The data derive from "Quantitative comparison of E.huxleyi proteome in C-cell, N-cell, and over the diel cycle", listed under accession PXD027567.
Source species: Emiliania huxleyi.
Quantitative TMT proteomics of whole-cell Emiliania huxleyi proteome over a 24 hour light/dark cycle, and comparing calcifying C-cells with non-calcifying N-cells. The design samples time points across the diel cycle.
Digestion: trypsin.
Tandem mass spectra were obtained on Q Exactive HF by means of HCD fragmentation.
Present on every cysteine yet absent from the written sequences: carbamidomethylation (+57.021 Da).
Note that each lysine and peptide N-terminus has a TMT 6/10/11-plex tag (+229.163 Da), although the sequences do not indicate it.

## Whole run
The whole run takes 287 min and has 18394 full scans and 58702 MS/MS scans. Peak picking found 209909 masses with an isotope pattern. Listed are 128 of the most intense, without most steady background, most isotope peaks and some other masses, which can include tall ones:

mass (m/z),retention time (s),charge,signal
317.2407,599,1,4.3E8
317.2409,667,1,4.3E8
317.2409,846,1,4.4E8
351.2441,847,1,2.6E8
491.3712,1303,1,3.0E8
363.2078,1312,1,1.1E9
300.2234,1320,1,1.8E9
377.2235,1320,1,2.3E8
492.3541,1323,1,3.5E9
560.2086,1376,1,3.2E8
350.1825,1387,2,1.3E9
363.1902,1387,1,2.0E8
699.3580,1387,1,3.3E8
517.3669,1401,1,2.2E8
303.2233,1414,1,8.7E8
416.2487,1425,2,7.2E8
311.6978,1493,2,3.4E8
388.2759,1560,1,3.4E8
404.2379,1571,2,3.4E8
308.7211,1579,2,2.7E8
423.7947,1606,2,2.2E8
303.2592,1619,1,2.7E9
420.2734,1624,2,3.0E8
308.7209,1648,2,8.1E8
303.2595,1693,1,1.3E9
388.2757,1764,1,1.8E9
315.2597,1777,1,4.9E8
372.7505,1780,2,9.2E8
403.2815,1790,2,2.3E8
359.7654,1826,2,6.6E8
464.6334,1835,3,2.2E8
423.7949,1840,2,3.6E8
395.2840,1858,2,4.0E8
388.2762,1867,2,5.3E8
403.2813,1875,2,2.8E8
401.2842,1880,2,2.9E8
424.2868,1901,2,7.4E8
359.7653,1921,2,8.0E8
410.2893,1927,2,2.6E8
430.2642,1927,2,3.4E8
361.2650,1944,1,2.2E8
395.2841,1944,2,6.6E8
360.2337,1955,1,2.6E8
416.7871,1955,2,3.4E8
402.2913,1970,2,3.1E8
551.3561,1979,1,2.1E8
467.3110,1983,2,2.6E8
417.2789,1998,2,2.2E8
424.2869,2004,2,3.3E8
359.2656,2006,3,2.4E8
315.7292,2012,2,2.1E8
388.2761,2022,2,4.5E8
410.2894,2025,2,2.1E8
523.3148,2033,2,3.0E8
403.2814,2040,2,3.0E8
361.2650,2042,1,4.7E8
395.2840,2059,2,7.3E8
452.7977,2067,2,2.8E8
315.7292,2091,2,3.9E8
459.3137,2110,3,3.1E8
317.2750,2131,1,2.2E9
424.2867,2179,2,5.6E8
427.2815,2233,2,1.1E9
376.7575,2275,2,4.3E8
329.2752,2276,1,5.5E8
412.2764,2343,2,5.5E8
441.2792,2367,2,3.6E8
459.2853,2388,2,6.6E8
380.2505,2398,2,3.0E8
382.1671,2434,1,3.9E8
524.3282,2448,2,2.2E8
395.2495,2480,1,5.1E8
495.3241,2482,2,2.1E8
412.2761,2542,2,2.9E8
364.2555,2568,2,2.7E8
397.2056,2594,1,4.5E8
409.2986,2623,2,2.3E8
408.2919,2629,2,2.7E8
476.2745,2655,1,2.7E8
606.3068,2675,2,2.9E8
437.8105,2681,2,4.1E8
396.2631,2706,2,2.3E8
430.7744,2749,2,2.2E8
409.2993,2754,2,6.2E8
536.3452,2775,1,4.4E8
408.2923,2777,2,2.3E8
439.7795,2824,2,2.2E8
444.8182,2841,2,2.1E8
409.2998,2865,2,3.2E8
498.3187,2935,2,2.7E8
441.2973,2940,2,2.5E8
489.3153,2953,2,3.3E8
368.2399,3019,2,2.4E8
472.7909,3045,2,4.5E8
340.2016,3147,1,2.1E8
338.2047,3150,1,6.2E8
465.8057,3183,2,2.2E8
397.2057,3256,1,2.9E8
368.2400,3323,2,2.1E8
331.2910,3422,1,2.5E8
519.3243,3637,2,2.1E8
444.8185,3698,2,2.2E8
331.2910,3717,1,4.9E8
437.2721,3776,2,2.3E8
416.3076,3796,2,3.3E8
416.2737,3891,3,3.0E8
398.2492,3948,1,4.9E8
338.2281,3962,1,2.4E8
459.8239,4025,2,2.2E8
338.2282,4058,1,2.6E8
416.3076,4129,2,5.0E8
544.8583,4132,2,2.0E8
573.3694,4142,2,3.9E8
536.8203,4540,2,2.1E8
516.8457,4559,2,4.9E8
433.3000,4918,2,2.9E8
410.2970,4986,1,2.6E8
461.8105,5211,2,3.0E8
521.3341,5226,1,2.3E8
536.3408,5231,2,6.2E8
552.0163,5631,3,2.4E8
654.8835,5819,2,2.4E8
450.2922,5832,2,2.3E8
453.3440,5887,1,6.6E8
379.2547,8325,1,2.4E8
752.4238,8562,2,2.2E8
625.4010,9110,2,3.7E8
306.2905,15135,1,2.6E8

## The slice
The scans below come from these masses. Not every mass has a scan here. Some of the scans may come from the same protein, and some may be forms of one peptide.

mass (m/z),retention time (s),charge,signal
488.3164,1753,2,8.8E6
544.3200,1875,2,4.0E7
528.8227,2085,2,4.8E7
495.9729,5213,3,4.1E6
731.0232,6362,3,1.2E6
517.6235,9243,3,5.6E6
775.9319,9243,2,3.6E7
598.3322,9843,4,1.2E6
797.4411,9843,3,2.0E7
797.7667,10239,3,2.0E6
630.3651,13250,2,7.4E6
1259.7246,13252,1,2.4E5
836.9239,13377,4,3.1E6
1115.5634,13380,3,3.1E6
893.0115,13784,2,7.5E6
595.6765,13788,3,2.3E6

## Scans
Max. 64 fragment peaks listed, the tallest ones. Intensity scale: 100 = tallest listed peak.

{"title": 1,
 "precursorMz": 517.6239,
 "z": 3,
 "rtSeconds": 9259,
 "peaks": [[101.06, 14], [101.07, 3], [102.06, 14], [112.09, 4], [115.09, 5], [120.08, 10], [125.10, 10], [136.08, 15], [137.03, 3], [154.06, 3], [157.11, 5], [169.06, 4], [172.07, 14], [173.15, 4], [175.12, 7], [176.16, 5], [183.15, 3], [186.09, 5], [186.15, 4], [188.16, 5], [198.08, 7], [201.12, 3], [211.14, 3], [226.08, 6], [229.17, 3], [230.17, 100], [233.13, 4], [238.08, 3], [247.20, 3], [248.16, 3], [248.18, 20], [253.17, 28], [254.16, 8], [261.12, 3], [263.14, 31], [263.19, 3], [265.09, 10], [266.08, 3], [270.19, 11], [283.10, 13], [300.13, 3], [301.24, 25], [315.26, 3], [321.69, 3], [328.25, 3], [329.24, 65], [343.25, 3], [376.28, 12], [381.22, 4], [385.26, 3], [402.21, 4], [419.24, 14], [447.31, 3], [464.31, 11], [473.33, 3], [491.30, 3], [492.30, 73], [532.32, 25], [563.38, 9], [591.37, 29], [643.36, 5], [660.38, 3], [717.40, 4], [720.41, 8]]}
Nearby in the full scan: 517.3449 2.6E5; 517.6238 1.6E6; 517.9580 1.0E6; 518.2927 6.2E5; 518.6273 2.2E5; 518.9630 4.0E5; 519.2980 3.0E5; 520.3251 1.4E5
Identified fragments: 263.14 [y2+ +PF]; 419.24 [y3+ +R]; 532.32 [y4+ +L]; 660.38 [y5+ +Q]; 717.40 [y6+ +G]; 329.24 [b1+ +V]; 492.30 [b2+ +Y]; 591.37 [b3+ +V]; 720.41 [b4+ +E]; 402.21 [y3-NH3+]; 643.36 [y5-NH3+]; 301.24 [a1+]; 464.31 [a2+]; 563.38 [a3+]; 172.07 [internal NG]; 186.09 [internal GQ]; 254.16 [internal RP]; 270.19 [internal LR]; 300.13 [internal NGQ]; 101.07 [imm. Q]; 102.06 [imm. E]; 112.09 [imm. R-NH3]; 120.08 [imm. F]; 136.08 [imm. Y]; 230.17 [tag ion]
Putative peptide: VYVENGQLRPF, 99%

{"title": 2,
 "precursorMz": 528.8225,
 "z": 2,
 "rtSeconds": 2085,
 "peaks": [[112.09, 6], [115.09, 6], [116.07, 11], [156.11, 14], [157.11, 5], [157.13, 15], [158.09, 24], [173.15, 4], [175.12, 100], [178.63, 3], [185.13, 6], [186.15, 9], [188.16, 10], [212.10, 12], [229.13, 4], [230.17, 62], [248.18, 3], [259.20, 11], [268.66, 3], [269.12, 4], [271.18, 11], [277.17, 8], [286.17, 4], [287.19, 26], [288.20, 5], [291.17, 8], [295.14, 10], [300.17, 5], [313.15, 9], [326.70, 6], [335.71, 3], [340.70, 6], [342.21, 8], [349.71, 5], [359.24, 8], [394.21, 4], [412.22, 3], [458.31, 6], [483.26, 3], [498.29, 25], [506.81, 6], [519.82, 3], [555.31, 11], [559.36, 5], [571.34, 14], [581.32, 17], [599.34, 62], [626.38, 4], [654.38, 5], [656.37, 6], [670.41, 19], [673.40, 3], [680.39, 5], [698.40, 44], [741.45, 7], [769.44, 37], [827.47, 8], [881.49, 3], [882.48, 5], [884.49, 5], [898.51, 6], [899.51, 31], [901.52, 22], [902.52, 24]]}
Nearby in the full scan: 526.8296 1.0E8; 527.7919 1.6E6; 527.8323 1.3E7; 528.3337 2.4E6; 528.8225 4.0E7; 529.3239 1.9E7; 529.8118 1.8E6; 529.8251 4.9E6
Identified fragments: 175.12 [y1+ +R]; 288.20 [y2+ +I]; 359.24 [y3+ +A]; 458.31 [y4+ +V]; 559.36 [y5+ +T]; 673.40 [y6+ +N]; 287.19 [b1+ +G]; 498.29 [b3+ +PN]; 599.34 [b4+ +T]; 698.40 [b5+ +V]; 769.44 [b6+ +A]; 157.11 [y1-H2O+]; 158.09 [y1-NH3+]; 271.18 [y2-NH3+]; 342.21 [y3-NH3+]; 656.37 [y6-NH3+]; 581.32 [b4-H2O+]; 680.39 [b5-H2O+]; 259.20 [a1+]; 571.34 [a4+]; 670.41 [a5+]; 741.45 [a6+]; 519.82 [precursor-H2O++]; 157.13 [internal AI-CO]; 185.13 [internal AI]; 212.10 [internal PN]; 295.14 [internal PNT-H2O]; 313.15 [internal PNT]; 412.22 [internal PNTV]; 483.26 [internal PNTVA]; 112.09 [imm. R-NH3]; 230.17 [tag ion]
Putative peptide: GPNTVAIR, 99%

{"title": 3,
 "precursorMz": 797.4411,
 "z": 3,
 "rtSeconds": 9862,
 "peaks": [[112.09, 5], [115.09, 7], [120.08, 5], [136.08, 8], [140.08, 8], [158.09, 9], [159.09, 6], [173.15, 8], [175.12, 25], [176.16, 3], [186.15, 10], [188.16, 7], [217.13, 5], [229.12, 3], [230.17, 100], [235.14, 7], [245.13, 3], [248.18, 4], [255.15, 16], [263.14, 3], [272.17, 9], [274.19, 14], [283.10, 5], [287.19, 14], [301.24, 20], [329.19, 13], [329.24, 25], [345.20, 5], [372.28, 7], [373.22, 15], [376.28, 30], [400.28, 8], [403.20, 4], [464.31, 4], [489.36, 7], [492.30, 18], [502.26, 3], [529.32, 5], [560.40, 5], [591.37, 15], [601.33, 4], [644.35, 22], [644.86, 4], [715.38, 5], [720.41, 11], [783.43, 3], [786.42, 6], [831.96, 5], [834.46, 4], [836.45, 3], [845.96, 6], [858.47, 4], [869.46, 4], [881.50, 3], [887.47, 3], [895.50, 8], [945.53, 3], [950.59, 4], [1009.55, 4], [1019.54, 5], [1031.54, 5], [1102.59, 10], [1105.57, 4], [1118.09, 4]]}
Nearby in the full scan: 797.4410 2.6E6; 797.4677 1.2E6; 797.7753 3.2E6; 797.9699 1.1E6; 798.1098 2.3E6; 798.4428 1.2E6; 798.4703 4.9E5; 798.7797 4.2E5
Against scan 1, this peptide measures about 839.45 Da heavier. Recurring here: that scan's b1+, b2+, b3+ and b4+. Shifted by that mass: that scan's y2+ to 1102.59 (y10+ here).
Identified fragments: 175.12 [y1+ +R]; 272.17 [y2+ +P]; 373.22 [y3+ +T]; 502.26 [y4+ +E]; 601.33 [y5+ +V]; 858.47 [y8+ +SAV]; 1102.59 [y10+ +PF]; 1031.54 [y18++]; 329.24 [b1+ +V]; 492.30 [b2+ +Y]; 591.37 [b3+ +V]; 720.41 [b4+ +E]; 834.46 [b5+ +N]; 1019.54 [b7+ +GQ]; 644.86 [b9++ +LR]; 845.96 [b13++]; 895.50 [b14++ +V]; 1009.55 [b16++ +VE]; 158.09 [y1-NH3+]; 255.15 [y2-NH3+]; 301.24 [a1+]; 464.31 [a2+]; 403.20 [internal PFSA]; 112.09 [imm. R-NH3]; 120.08 [imm. F]; 136.08 [imm. Y]; 230.17 [tag ion]
Putative peptide: VYVENGQLRPFSAVVETPR, 99%

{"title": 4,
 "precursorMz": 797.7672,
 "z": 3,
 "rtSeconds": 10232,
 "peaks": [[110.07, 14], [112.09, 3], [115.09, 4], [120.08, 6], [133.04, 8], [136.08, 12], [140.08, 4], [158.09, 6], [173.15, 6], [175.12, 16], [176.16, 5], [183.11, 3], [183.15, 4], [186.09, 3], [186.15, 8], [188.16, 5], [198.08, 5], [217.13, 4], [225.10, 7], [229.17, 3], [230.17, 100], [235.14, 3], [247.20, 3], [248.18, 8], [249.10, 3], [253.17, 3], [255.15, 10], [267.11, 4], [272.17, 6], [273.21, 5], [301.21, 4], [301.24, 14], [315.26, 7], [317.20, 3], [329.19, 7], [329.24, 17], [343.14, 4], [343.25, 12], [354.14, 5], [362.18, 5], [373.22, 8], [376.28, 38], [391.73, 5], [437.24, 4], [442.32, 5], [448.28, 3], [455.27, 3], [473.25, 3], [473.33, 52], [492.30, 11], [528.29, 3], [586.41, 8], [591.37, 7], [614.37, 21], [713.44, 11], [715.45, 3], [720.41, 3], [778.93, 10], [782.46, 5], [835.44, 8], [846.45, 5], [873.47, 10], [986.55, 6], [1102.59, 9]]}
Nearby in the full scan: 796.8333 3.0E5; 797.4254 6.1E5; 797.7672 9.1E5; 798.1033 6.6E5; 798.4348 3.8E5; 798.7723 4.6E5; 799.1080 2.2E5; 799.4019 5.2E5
Against scan 3, this peptide measures about 0.98 Da heavier. Shared peaks include that scan's b1+, b2+, b3+, b4+, y1+, y2+, y3+ and y10+. Shifted by that mass, divided by the ion's charge: that scan's b5+ to 835.44, b13++ to 846.45.
Identified fragments: 175.12 [y1+ +R]; 272.17 [y2+ +P]; 373.22 [y3+ +T]; 1102.59 [y10+]; 778.93 [y14++]; 329.24 [b1+ +V]; 492.30 [b2+ +Y]; 591.37 [b3+ +V]; 720.41 [b4+ +E]; 835.44 [b5+ +N[+0.9840]]; 846.45 [b13++]; 158.09 [y1-NH3+]; 255.15 [y2-NH3+]; 301.24 [a1+]; 455.27 [internal GQLR]; 112.09 [imm. R-NH3]; 120.08 [imm. F]; 136.08 [imm. Y]; 230.17 [tag ion]
Putative peptide: VYVEN[+0.9840]GQLRPFSAVVETPR, 99%

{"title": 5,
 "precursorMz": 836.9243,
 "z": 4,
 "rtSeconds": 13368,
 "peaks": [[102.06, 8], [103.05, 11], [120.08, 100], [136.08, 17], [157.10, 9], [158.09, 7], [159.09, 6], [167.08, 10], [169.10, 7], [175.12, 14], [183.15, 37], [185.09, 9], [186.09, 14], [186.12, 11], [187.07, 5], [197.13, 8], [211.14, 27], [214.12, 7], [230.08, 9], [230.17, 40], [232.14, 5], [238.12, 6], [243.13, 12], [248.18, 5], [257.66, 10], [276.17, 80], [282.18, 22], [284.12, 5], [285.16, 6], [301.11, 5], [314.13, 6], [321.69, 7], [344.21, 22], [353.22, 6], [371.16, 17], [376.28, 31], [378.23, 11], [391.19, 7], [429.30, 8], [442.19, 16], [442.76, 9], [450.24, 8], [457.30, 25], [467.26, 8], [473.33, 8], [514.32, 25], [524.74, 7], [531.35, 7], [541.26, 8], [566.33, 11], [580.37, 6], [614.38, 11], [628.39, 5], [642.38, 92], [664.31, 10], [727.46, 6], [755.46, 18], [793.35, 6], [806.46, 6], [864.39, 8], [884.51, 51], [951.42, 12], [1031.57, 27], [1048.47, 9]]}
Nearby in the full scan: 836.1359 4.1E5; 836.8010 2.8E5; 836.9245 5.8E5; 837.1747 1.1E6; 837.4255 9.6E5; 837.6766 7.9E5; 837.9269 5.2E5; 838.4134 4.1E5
Identified fragments: 175.12 [y1+ +R]; 276.17 [y2+ +T]; 391.19 [y3+ +D]; 664.31 [y5+ +CL]; 793.35 [y6+ +E]; 864.39 [y7+ +A]; 951.42 [y8+ +S]; 1048.47 [y9+ +P]; 524.74 [y9++]; 344.21 [b1+ +N]; 457.30 [b2+ +I]; 514.32 [b3+ +G]; 642.38 [b4+ +Q]; 755.46 [b5+ +I]; 884.51 [b6+ +E]; 1031.57 [b7+ +F]; 158.09 [y1-NH3+]; 429.30 [a2+]; 614.38 [a4+]; 157.10 [internal SP-CO]; 167.08 [internal SP-H2O]; 183.15 [internal PL-CO]; 185.09 [internal SP]; 186.09 [internal GQ]; 186.12 [internal NV-CO]; 187.07 [internal AD]; 211.14 [internal PL]; 214.12 [internal NV]; 230.08 [internal DN]; 243.13 [internal IE]; 282.18 [internal PLA]; 285.16 [internal ANV]; 301.11 [internal ADN]; 353.22 [internal PLAA]; 467.26 [internal PLAAN]; 566.33 [internal PLAANV]; 102.06 [imm. E]; 120.08 [imm. F]; 230.17 [tag ion]
Putative peptide: NIGQIEFPLAANVVADNVDSPSAECLDTR, 99%

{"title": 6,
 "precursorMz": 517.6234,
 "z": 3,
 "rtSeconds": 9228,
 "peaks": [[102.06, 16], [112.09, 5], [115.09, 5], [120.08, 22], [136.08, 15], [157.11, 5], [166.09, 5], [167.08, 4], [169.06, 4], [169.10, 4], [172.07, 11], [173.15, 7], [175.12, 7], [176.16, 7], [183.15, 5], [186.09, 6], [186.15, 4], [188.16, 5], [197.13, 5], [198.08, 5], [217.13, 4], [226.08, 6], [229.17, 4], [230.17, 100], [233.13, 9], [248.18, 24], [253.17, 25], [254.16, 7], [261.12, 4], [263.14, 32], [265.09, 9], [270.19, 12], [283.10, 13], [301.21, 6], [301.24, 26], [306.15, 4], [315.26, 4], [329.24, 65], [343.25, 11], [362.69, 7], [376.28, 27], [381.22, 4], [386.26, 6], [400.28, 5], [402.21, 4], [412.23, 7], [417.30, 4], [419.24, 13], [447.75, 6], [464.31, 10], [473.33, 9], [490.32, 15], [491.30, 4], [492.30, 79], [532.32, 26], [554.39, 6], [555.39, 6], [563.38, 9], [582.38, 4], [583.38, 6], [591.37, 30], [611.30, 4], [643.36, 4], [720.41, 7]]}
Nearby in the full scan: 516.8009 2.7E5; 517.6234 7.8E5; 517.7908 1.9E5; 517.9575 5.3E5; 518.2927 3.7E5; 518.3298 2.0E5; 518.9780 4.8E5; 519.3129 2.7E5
Same precursor as scan 1. Recurring here: scan 1's b1+, b2+, b3+, b4+, y2+, y3+ and y4+.
Identified fragments: 166.09 [y1+ +F]; 263.14 [y2+ +P]; 419.24 [y3+ +R]; 532.32 [y4+ +L]; 329.24 [b1+ +V]; 492.30 [b2+ +Y]; 591.37 [b3+ +V]; 720.41 [b4+ +E]; 402.21 [y3-NH3+]; 643.36 [y5-NH3+]; 301.24 [a1+]; 464.31 [a2+]; 563.38 [a3+]; 172.07 [internal NG]; 186.09 [internal GQ]; 254.16 [internal RP]; 270.19 [internal LR]; 102.06 [imm. E]; 112.09 [imm. R-NH3]; 120.08 [imm. F]; 136.08 [imm. Y]; 230.17 [tag ion]
Putative peptide: VYVENGQLRPF, 99%

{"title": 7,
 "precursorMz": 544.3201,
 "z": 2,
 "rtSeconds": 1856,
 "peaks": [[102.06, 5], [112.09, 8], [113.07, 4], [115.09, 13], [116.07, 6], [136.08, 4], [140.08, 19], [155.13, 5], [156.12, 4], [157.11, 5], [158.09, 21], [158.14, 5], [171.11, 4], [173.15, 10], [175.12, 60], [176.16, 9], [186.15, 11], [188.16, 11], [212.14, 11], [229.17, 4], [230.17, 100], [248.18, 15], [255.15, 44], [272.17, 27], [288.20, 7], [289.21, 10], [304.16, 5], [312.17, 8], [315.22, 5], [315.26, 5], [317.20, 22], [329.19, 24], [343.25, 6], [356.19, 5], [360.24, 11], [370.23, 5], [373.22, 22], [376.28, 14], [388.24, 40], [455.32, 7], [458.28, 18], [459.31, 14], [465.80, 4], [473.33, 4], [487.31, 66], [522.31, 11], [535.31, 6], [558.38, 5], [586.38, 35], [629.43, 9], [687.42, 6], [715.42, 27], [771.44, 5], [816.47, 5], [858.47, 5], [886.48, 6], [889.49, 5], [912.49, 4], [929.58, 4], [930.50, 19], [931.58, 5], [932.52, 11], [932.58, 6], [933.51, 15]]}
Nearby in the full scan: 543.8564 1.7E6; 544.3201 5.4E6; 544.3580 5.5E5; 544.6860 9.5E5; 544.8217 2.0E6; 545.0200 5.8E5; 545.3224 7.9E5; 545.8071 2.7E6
Against scan 3, the neutral mass is about 1302.68 Da lighter. Shared peaks include scan 3's y1+, y2+ and y3+.
Identified fragments: 175.12 [y1+ +R]; 272.17 [y2+ +P]; 373.22 [y3+ +T]; 771.44 [y7+]; 317.20 [b1+ +S]; 388.24 [b2+ +A]; 487.31 [b3+ +V]; 586.38 [b4+ +V]; 715.42 [b5+ +E]; 816.47 [b6+ +T]; 157.11 [y1-H2O+]; 158.09 [y1-NH3+]; 255.15 [y2-NH3+]; 356.19 [y3-NH3+]; 370.23 [b2-H2O+]; 289.21 [a1+]; 360.24 [a2+]; 459.31 [a3+]; 558.38 [a4+]; 687.42 [a5+]; 535.31 [precursor-H2O++]; 171.11 [internal AV]; 102.06 [imm. E]; 112.09 [imm. R-NH3]; 230.17 [tag ion]
Putative peptide: SAVVETPR, 99%

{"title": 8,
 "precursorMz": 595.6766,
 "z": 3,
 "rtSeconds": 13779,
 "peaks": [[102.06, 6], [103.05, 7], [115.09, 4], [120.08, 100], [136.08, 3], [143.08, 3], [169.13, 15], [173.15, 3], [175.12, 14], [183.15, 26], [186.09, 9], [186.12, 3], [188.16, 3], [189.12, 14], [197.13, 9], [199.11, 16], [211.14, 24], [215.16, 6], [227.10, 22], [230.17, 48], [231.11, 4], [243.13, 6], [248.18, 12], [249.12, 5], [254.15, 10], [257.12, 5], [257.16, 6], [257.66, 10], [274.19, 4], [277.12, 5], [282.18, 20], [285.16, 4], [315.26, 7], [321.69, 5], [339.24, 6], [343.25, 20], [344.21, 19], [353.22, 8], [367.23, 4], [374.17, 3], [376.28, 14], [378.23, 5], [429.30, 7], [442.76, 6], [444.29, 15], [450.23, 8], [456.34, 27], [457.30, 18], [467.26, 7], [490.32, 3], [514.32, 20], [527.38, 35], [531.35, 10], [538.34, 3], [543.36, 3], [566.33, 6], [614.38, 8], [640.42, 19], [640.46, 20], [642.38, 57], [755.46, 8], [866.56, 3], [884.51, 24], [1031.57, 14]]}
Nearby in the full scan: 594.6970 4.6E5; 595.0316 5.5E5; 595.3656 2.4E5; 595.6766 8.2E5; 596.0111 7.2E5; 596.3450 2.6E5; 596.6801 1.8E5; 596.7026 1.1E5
Compared with scan 5, the neutral mass is about 1559.66 Da lighter. The peaks in common include scan 5's b1+, b2+, b3+, b4+, b5+, b6+ and b7+.
Identified fragments: 189.12 [y2+ +VA]; 344.21 [b1+ +N]; 457.30 [b2+ +I]; 514.32 [b3+ +G]; 642.38 [b4+ +Q]; 755.46 [b5+ +I]; 884.51 [b6+ +E]; 1031.57 [b7+ +F]; 429.30 [a2+]; 614.38 [a4+]; 257.12 [internal AAN]; 282.18 [internal PLA]; 285.16 [internal ANV]; 353.22 [internal PLAA]; 374.17 [internal EFP]; 467.26 [internal PLAAN]; 566.33 [internal PLAANV]; 102.06 [imm. E]; 120.08 [imm. F]; 230.17 [tag ion]
Putative peptide: NIGQIEFPLAANVVA, 99%

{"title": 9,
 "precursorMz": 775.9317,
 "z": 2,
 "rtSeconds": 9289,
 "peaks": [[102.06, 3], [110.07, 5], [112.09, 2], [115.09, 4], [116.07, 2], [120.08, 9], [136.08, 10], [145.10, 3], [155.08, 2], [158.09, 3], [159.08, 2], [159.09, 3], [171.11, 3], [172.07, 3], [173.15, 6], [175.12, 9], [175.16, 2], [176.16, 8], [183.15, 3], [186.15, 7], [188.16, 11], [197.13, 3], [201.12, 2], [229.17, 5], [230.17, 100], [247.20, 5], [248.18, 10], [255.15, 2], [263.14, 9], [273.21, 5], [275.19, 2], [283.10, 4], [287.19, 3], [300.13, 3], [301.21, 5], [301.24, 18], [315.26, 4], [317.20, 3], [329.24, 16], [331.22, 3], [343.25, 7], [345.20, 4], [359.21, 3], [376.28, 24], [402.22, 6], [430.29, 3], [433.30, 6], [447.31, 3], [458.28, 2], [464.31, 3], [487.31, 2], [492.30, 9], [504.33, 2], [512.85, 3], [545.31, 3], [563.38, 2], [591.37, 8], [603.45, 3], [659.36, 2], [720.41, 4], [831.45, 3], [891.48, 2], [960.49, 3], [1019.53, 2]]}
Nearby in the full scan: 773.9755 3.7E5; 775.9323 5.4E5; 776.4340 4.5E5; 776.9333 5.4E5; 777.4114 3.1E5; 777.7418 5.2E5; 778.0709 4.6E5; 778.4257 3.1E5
Same neutral mass as scan 6, in a different charge state. The peaks in common include that scan's b1+, b2+, b3+, b4+ and y2+.
Identified fragments: 263.14 [y2+ +PF]; 831.45 [y7+]; 960.49 [y8+ +E]; 329.24 [b1+ +V]; 492.30 [b2+ +Y]; 591.37 [b3+ +V]; 720.41 [b4+ +E]; 891.48 [b6+ +NG]; 1019.53 [b7+ +Q]; 301.24 [a1+]; 464.31 [a2+]; 563.38 [a3+]; 300.13 [internal NGQ]; 102.06 [imm. E]; 112.09 [imm. R-NH3]; 120.08 [imm. F]; 136.08 [imm. Y]; 230.17 [tag ion]
Putative peptide: VYVENGQLRPF, 99%

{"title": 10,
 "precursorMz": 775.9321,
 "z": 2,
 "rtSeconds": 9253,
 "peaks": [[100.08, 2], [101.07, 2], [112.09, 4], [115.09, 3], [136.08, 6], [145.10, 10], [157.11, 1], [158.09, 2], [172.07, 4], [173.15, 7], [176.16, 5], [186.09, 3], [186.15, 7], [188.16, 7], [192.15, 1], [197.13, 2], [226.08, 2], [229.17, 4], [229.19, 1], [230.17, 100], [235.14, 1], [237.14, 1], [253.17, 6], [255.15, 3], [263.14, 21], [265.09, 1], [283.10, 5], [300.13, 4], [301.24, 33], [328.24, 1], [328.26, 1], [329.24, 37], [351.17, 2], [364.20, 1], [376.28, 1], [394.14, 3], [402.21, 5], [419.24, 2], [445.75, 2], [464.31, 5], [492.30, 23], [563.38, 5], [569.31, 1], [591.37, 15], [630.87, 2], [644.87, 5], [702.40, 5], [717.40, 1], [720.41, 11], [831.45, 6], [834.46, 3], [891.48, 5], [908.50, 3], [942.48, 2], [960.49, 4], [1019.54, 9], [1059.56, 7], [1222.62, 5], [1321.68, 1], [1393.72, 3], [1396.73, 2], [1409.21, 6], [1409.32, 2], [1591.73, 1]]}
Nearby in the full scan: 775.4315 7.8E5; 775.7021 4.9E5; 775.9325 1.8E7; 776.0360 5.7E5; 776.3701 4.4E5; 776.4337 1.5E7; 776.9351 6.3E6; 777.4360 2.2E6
Same neutral mass as scan 1, at another charge and at about the same time. Shared peaks include that scan's b1+, b2+, b3+, b4+, y2+, y3+ and y6+.
Identified fragments: 263.14 [y2+ +PF]; 419.24 [y3+ +R]; 717.40 [y6+ +GQL]; 831.45 [y7+ +N]; 960.49 [y8+ +E]; 1059.56 [y9+ +V]; 1222.62 [y10+ +Y]; 329.24 [b1+ +V]; 492.30 [b2+ +Y]; 591.37 [b3+ +V]; 720.41 [b4+ +E]; 834.46 [b5+ +N]; 891.48 [b6+ +G]; 1019.54 [b7+ +Q]; 644.87 [b9++ +LR]; 402.21 [y3-NH3+]; 942.48 [y8-H2O+]; 702.40 [b4-H2O+]; 301.24 [a1+]; 464.31 [a2+]; 563.38 [a3+]; 158.09 [internal GQ-CO]; 172.07 [internal NG]; 186.09 [internal GQ]; 300.13 [internal NGQ]; 101.07 [imm. Q]; 112.09 [imm. R-NH3]; 136.08 [imm. Y]; 230.17 [tag ion]
Putative peptide: VYVENGQLRPF, 99%

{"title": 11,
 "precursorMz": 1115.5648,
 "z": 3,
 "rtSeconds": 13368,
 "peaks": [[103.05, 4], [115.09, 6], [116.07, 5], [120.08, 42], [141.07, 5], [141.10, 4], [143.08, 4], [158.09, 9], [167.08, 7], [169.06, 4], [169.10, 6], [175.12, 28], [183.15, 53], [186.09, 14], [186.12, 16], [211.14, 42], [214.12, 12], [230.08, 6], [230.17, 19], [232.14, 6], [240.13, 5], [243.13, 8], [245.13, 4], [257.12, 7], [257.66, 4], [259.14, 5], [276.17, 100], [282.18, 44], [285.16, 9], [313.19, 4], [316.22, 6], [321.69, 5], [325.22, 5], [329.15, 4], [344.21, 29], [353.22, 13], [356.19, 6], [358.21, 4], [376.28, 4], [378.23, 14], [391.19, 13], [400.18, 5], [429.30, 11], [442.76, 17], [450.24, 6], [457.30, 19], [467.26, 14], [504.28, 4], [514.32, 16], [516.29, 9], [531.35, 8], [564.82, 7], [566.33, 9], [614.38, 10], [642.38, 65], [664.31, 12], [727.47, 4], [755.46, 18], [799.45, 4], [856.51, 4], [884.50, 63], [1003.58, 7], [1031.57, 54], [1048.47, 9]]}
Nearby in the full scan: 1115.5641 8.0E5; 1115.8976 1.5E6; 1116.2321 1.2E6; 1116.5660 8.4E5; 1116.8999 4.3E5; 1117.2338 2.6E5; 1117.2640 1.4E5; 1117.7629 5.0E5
The same neutral mass as scan 5, in a different charge state and at about the same time. Recurring here: scan 5's b5+, b6+, b7+, y1+, y2+, y3+, y5+ and y9+.
Identified fragments: 175.12 [y1+ +R]; 276.17 [y2+ +T]; 391.19 [y3+ +D]; 504.28 [y4+ +L]; 664.31 [y5+ +C]; 1048.47 [y9+]; 344.21 [b1+ +N]; 457.30 [b2+ +I]; 514.32 [b3+ +G]; 642.38 [b4+ +Q]; 755.46 [b5+ +I]; 884.50 [b6+ +E]; 1031.57 [b7+ +F]; 158.09 [y1-NH3+]; 259.14 [y2-NH3+]; 316.22 [a1+]; 429.30 [a2+]; 614.38 [a4+]; 727.47 [a5+]; 856.51 [a6+]; 1003.58 [a7+]; 115.09 [internal AA-CO]; 143.08 [internal AA]; 183.15 [internal PL-CO]; 186.09 [internal GQ]; 186.12 [internal NV-CO]; 211.14 [internal PL]; 214.12 [internal NV]; 230.08 [internal DN]; 243.13 [internal IE]; 245.13 [internal FP]; 257.12 [internal AAN]; 282.18 [internal PLA]; 285.16 [internal ANV]; 313.19 [internal NVV]; 329.15 [internal DNV]; 353.22 [internal PLAA]; 356.19 [internal AANV]; 358.21 [internal FPL]; 400.18 [internal VADN]; 467.26 [internal PLAAN]; 566.33 [internal PLAANV]; 120.08 [imm. F]; 230.17 [tag ion]
Putative peptide: NIGQIEFPLAANVVADNVDSPSAECLDTR, 90%

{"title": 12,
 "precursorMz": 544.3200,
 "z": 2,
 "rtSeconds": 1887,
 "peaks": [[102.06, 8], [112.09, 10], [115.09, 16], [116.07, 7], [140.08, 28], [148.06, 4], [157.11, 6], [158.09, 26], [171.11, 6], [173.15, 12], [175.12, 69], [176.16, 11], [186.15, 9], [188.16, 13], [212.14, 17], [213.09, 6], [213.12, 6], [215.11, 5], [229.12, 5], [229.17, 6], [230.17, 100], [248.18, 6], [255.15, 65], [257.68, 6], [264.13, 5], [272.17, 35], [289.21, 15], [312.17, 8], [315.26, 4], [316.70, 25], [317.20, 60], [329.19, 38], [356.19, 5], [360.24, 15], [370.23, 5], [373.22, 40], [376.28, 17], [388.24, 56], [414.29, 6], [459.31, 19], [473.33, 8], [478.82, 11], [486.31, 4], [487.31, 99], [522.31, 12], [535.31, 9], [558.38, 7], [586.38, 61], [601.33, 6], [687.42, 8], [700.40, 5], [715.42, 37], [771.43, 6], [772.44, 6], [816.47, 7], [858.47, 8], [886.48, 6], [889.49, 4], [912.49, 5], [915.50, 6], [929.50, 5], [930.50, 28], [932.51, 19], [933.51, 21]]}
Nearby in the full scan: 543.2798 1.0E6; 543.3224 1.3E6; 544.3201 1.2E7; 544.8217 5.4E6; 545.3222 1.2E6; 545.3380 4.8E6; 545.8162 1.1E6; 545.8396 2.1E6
The same precursor as scan 7. Shared peaks include scan 7's b3+, b4+, b5+, b6+, y1+, y2+, y3+ and y7+.
Identified fragments: 175.12 [y1+ +R]; 272.17 [y2+ +P]; 373.22 [y3+ +T]; 601.33 [y5+ +VE]; 700.40 [y6+ +V]; 771.43 [y7+ +A]; 317.20 [b1+ +S]; 388.24 [b2+ +A]; 487.31 [b3+ +V]; 586.38 [b4+ +V]; 715.42 [b5+ +E]; 816.47 [b6+ +T]; 157.11 [y1-H2O+]; 158.09 [y1-NH3+]; 255.15 [y2-NH3+]; 356.19 [y3-NH3+]; 370.23 [b2-H2O+]; 289.21 [a1+]; 360.24 [a2+]; 459.31 [a3+]; 558.38 [a4+]; 687.42 [a5+]; 535.31 [precursor-H2O++]; 171.11 [internal AV]; 229.12 [internal VE]; 102.06 [imm. E]; 112.09 [imm. R-NH3]; 230.17 [tag ion]
Putative peptide: SAVVETPR, 99%

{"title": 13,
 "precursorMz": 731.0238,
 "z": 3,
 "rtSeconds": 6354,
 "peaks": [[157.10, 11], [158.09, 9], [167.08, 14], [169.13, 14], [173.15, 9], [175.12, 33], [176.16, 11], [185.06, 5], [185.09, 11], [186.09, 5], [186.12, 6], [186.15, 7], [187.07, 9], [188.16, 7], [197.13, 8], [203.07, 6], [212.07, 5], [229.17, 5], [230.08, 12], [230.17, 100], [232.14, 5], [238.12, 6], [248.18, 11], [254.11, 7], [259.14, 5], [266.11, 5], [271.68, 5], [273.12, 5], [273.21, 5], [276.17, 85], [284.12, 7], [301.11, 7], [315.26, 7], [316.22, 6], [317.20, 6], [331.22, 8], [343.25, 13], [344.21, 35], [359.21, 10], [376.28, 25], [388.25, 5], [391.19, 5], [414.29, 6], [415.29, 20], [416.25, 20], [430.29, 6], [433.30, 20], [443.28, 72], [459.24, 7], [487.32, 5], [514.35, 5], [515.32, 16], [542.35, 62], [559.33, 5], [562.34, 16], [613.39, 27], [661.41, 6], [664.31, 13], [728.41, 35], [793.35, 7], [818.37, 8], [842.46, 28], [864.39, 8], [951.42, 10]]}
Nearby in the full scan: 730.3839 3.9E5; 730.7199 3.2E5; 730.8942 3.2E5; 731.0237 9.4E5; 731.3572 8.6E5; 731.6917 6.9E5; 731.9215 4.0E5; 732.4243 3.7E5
Against scan 5, this peptide measures about 1153.62 Da lighter. Recurring here: scan 5's b1+, y1+, y2+, y3+, y5+, y6+, y7+ and y8+.
Identified fragments: 175.12 [y1+ +R]; 276.17 [y2+ +T]; 391.19 [y3+ +D]; 664.31 [y5+ +CL]; 793.35 [y6+ +E]; 864.39 [y7+ +A]; 951.42 [y8+ +S]; 344.21 [b1+ +N]; 443.28 [b2+ +V]; 542.35 [b3+ +V]; 613.39 [b4+ +A]; 728.41 [b5+ +D]; 842.46 [b6+ +N]; 158.09 [y1-NH3+]; 259.14 [y2-NH3+]; 316.22 [a1+]; 415.29 [a2+]; 514.35 [a3+]; 157.10 [internal SP-CO]; 167.08 [internal SP-H2O]; 185.06 [internal DS-H2O]; 185.09 [internal SP]; 187.07 [internal AD]; 203.07 [internal DS]; 230.08 [internal DN]; 301.11 [internal ADN]; 230.17 [tag ion]
Putative peptide: NVVADNVDSPSAECLDTR, 99%

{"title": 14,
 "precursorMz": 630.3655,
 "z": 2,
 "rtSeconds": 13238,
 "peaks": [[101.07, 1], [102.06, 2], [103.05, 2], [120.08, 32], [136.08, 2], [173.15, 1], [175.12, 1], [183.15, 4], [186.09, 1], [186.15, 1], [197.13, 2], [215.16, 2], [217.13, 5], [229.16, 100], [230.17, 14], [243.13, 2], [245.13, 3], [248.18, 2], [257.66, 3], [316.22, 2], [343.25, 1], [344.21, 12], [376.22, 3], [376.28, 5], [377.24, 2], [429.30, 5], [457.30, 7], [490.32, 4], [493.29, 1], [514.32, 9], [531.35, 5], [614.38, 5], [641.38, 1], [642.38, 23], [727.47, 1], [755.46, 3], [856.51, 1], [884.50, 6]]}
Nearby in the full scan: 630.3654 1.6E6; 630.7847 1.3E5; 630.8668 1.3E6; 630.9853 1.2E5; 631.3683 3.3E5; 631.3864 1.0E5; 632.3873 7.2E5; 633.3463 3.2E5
Against scan 8, the neutral mass is about 525.29 Da lighter. Shared peaks include that scan's b1+, b2+, b3+, b4+, b5+ and b6+.
Identified fragments: 229.16 [y2+ +PL]; 376.22 [y3+ +F]; 344.21 [b1+ +N]; 457.30 [b2+ +I]; 514.32 [b3+ +G]; 642.38 [b4+ +Q]; 755.46 [b5+ +I]; 884.50 [b6+ +E]; 316.22 [a1+]; 429.30 [a2+]; 614.38 [a4+]; 727.47 [a5+]; 856.51 [a6+]; 186.09 [internal GQ]; 217.13 [internal FP-CO]; 243.13 [internal IE]; 245.13 [internal FP]; 101.07 [imm. Q]; 102.06 [imm. E]; 120.08 [imm. F]; 230.17 [tag ion]
Putative peptide: NIGQIEFPL, 99%

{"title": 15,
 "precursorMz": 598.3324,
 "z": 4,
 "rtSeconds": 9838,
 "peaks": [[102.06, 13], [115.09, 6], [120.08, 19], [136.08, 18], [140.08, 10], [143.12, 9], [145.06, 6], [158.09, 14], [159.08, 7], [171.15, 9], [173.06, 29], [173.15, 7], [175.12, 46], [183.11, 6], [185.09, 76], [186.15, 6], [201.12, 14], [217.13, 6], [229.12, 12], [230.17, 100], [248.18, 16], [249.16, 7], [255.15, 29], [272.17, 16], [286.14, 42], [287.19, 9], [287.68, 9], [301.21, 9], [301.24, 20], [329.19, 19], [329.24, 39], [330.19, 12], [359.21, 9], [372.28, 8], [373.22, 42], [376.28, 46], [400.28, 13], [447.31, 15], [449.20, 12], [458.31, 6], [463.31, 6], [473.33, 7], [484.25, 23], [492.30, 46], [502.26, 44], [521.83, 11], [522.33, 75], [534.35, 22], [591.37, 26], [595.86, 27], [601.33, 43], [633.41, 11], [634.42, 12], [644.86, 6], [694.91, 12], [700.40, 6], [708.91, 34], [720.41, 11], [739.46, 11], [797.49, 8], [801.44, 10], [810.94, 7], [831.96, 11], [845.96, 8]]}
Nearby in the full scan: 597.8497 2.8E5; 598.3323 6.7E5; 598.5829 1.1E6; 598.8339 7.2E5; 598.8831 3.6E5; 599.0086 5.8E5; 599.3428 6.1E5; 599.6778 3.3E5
Same neutral mass as scan 3, at another charge and at about the same time. Shared peaks include that scan's b4+, b9++, b13++, y1+, y2+, y3+, y4+ and y5+.
Identified fragments: 175.12 [y1+ +R]; 272.17 [y2+ +P]; 373.22 [y3+ +T]; 502.26 [y4+ +E]; 601.33 [y5+ +V]; 700.40 [y6+ +V]; 329.24 [b1+ +V]; 492.30 [b2+ +Y]; 591.37 [b3+ +V]; 720.41 [b4+ +E]; 644.86 [b9++]; 845.96 [b13++]; 158.09 [y1-NH3+]; 255.15 [y2-NH3+]; 484.25 [y4-H2O+]; 801.44 [b12-H2O++]; 301.24 [a1+]; 102.06 [imm. E]; 120.08 [imm. F]; 136.08 [imm. Y]; 230.17 [tag ion]
Putative peptide: VYVENGQLRPFSAVVETPR, 99%

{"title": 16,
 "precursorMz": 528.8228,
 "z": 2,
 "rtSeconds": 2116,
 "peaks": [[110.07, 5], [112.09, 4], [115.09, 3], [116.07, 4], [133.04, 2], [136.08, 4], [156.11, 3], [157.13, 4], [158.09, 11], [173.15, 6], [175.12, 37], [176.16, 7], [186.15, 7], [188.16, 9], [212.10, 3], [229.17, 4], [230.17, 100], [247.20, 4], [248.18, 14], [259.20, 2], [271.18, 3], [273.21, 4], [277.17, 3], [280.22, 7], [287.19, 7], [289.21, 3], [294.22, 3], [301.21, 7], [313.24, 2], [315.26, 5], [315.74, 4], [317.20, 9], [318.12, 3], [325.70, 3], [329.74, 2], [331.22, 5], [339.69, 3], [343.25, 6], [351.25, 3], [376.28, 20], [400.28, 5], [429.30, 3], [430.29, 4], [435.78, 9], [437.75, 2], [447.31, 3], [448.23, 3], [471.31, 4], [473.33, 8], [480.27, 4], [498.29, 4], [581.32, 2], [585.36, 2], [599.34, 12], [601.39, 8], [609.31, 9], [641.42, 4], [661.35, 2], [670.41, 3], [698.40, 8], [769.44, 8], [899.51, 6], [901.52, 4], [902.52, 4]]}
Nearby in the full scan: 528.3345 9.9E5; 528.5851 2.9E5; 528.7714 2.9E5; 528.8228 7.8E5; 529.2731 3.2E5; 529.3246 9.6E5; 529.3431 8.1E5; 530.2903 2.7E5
The same precursor as scan 2. Shared peaks include that scan's b1+, b3+, b4+, b5+, b6+ and y1+.
Identified fragments: 175.12 [y1+ +R]; 287.19 [b1+ +G]; 498.29 [b3+ +PN]; 599.34 [b4+ +T]; 698.40 [b5+ +V]; 769.44 [b6+ +A]; 158.09 [y1-NH3+]; 271.18 [y2-NH3+]; 581.32 [b4-H2O+]; 259.20 [a1+]; 670.41 [a5+]; 112.09 [imm. R-NH3]; 230.17 [tag ion]
Putative peptide: GPNTVAIR, 98%

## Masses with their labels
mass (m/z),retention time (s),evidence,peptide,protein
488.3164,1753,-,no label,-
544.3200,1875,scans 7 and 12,SAVVETPR,Uncharacterized protein (R1F9Q5)
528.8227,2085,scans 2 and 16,GPNTVAIR,Uncharacterized protein (R1F9Q5)
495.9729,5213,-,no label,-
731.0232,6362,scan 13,NVVADNVDSPSAECLDTR,Uncharacterized protein (R1F9Q5)
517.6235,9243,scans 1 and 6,VYVENGQLRPF,Uncharacterized protein (R1F9Q5)
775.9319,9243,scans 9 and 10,VYVENGQLRPF,Uncharacterized protein (R1F9Q5)
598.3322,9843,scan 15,VYVENGQLRPFSAVVETPR,Uncharacterized protein (R1F9Q5)
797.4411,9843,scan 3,VYVENGQLRPFSAVVETPR,Uncharacterized protein (R1F9Q5)
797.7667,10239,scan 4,VYVEN[+0.9840]GQLRPFSAVVETPR,Uncharacterized protein (R1F9Q5)
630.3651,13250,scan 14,NIGQIEFPL,Uncharacterized protein (R1F9Q5)
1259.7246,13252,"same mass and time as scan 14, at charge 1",NIGQIEFPL,Uncharacterized protein (R1F9Q5)
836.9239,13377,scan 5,NIGQIEFPLAANVVADNVDSPSAECLDTR,Uncharacterized protein (R1F9Q5)
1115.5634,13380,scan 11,NIGQIEFPLAANVVADNVDSPSAECLDTR,Uncharacterized protein (R1F9Q5)
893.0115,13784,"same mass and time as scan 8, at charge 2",NIGQIEFPLAANVVA,Uncharacterized protein (R1F9Q5)
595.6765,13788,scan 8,NIGQIEFPLAANVVA,Uncharacterized protein (R1F9Q5)

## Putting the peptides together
- Scans 1, 2, 3, 4, 5, 6, 7, 8, 9, 10, 11, 12, 13, 14, 15 and 16: 8 peptides of Uncharacterized protein (EMIHUDRAFT_99428, R1F9Q5). These scans cover residues 108-163 of its 289 residues.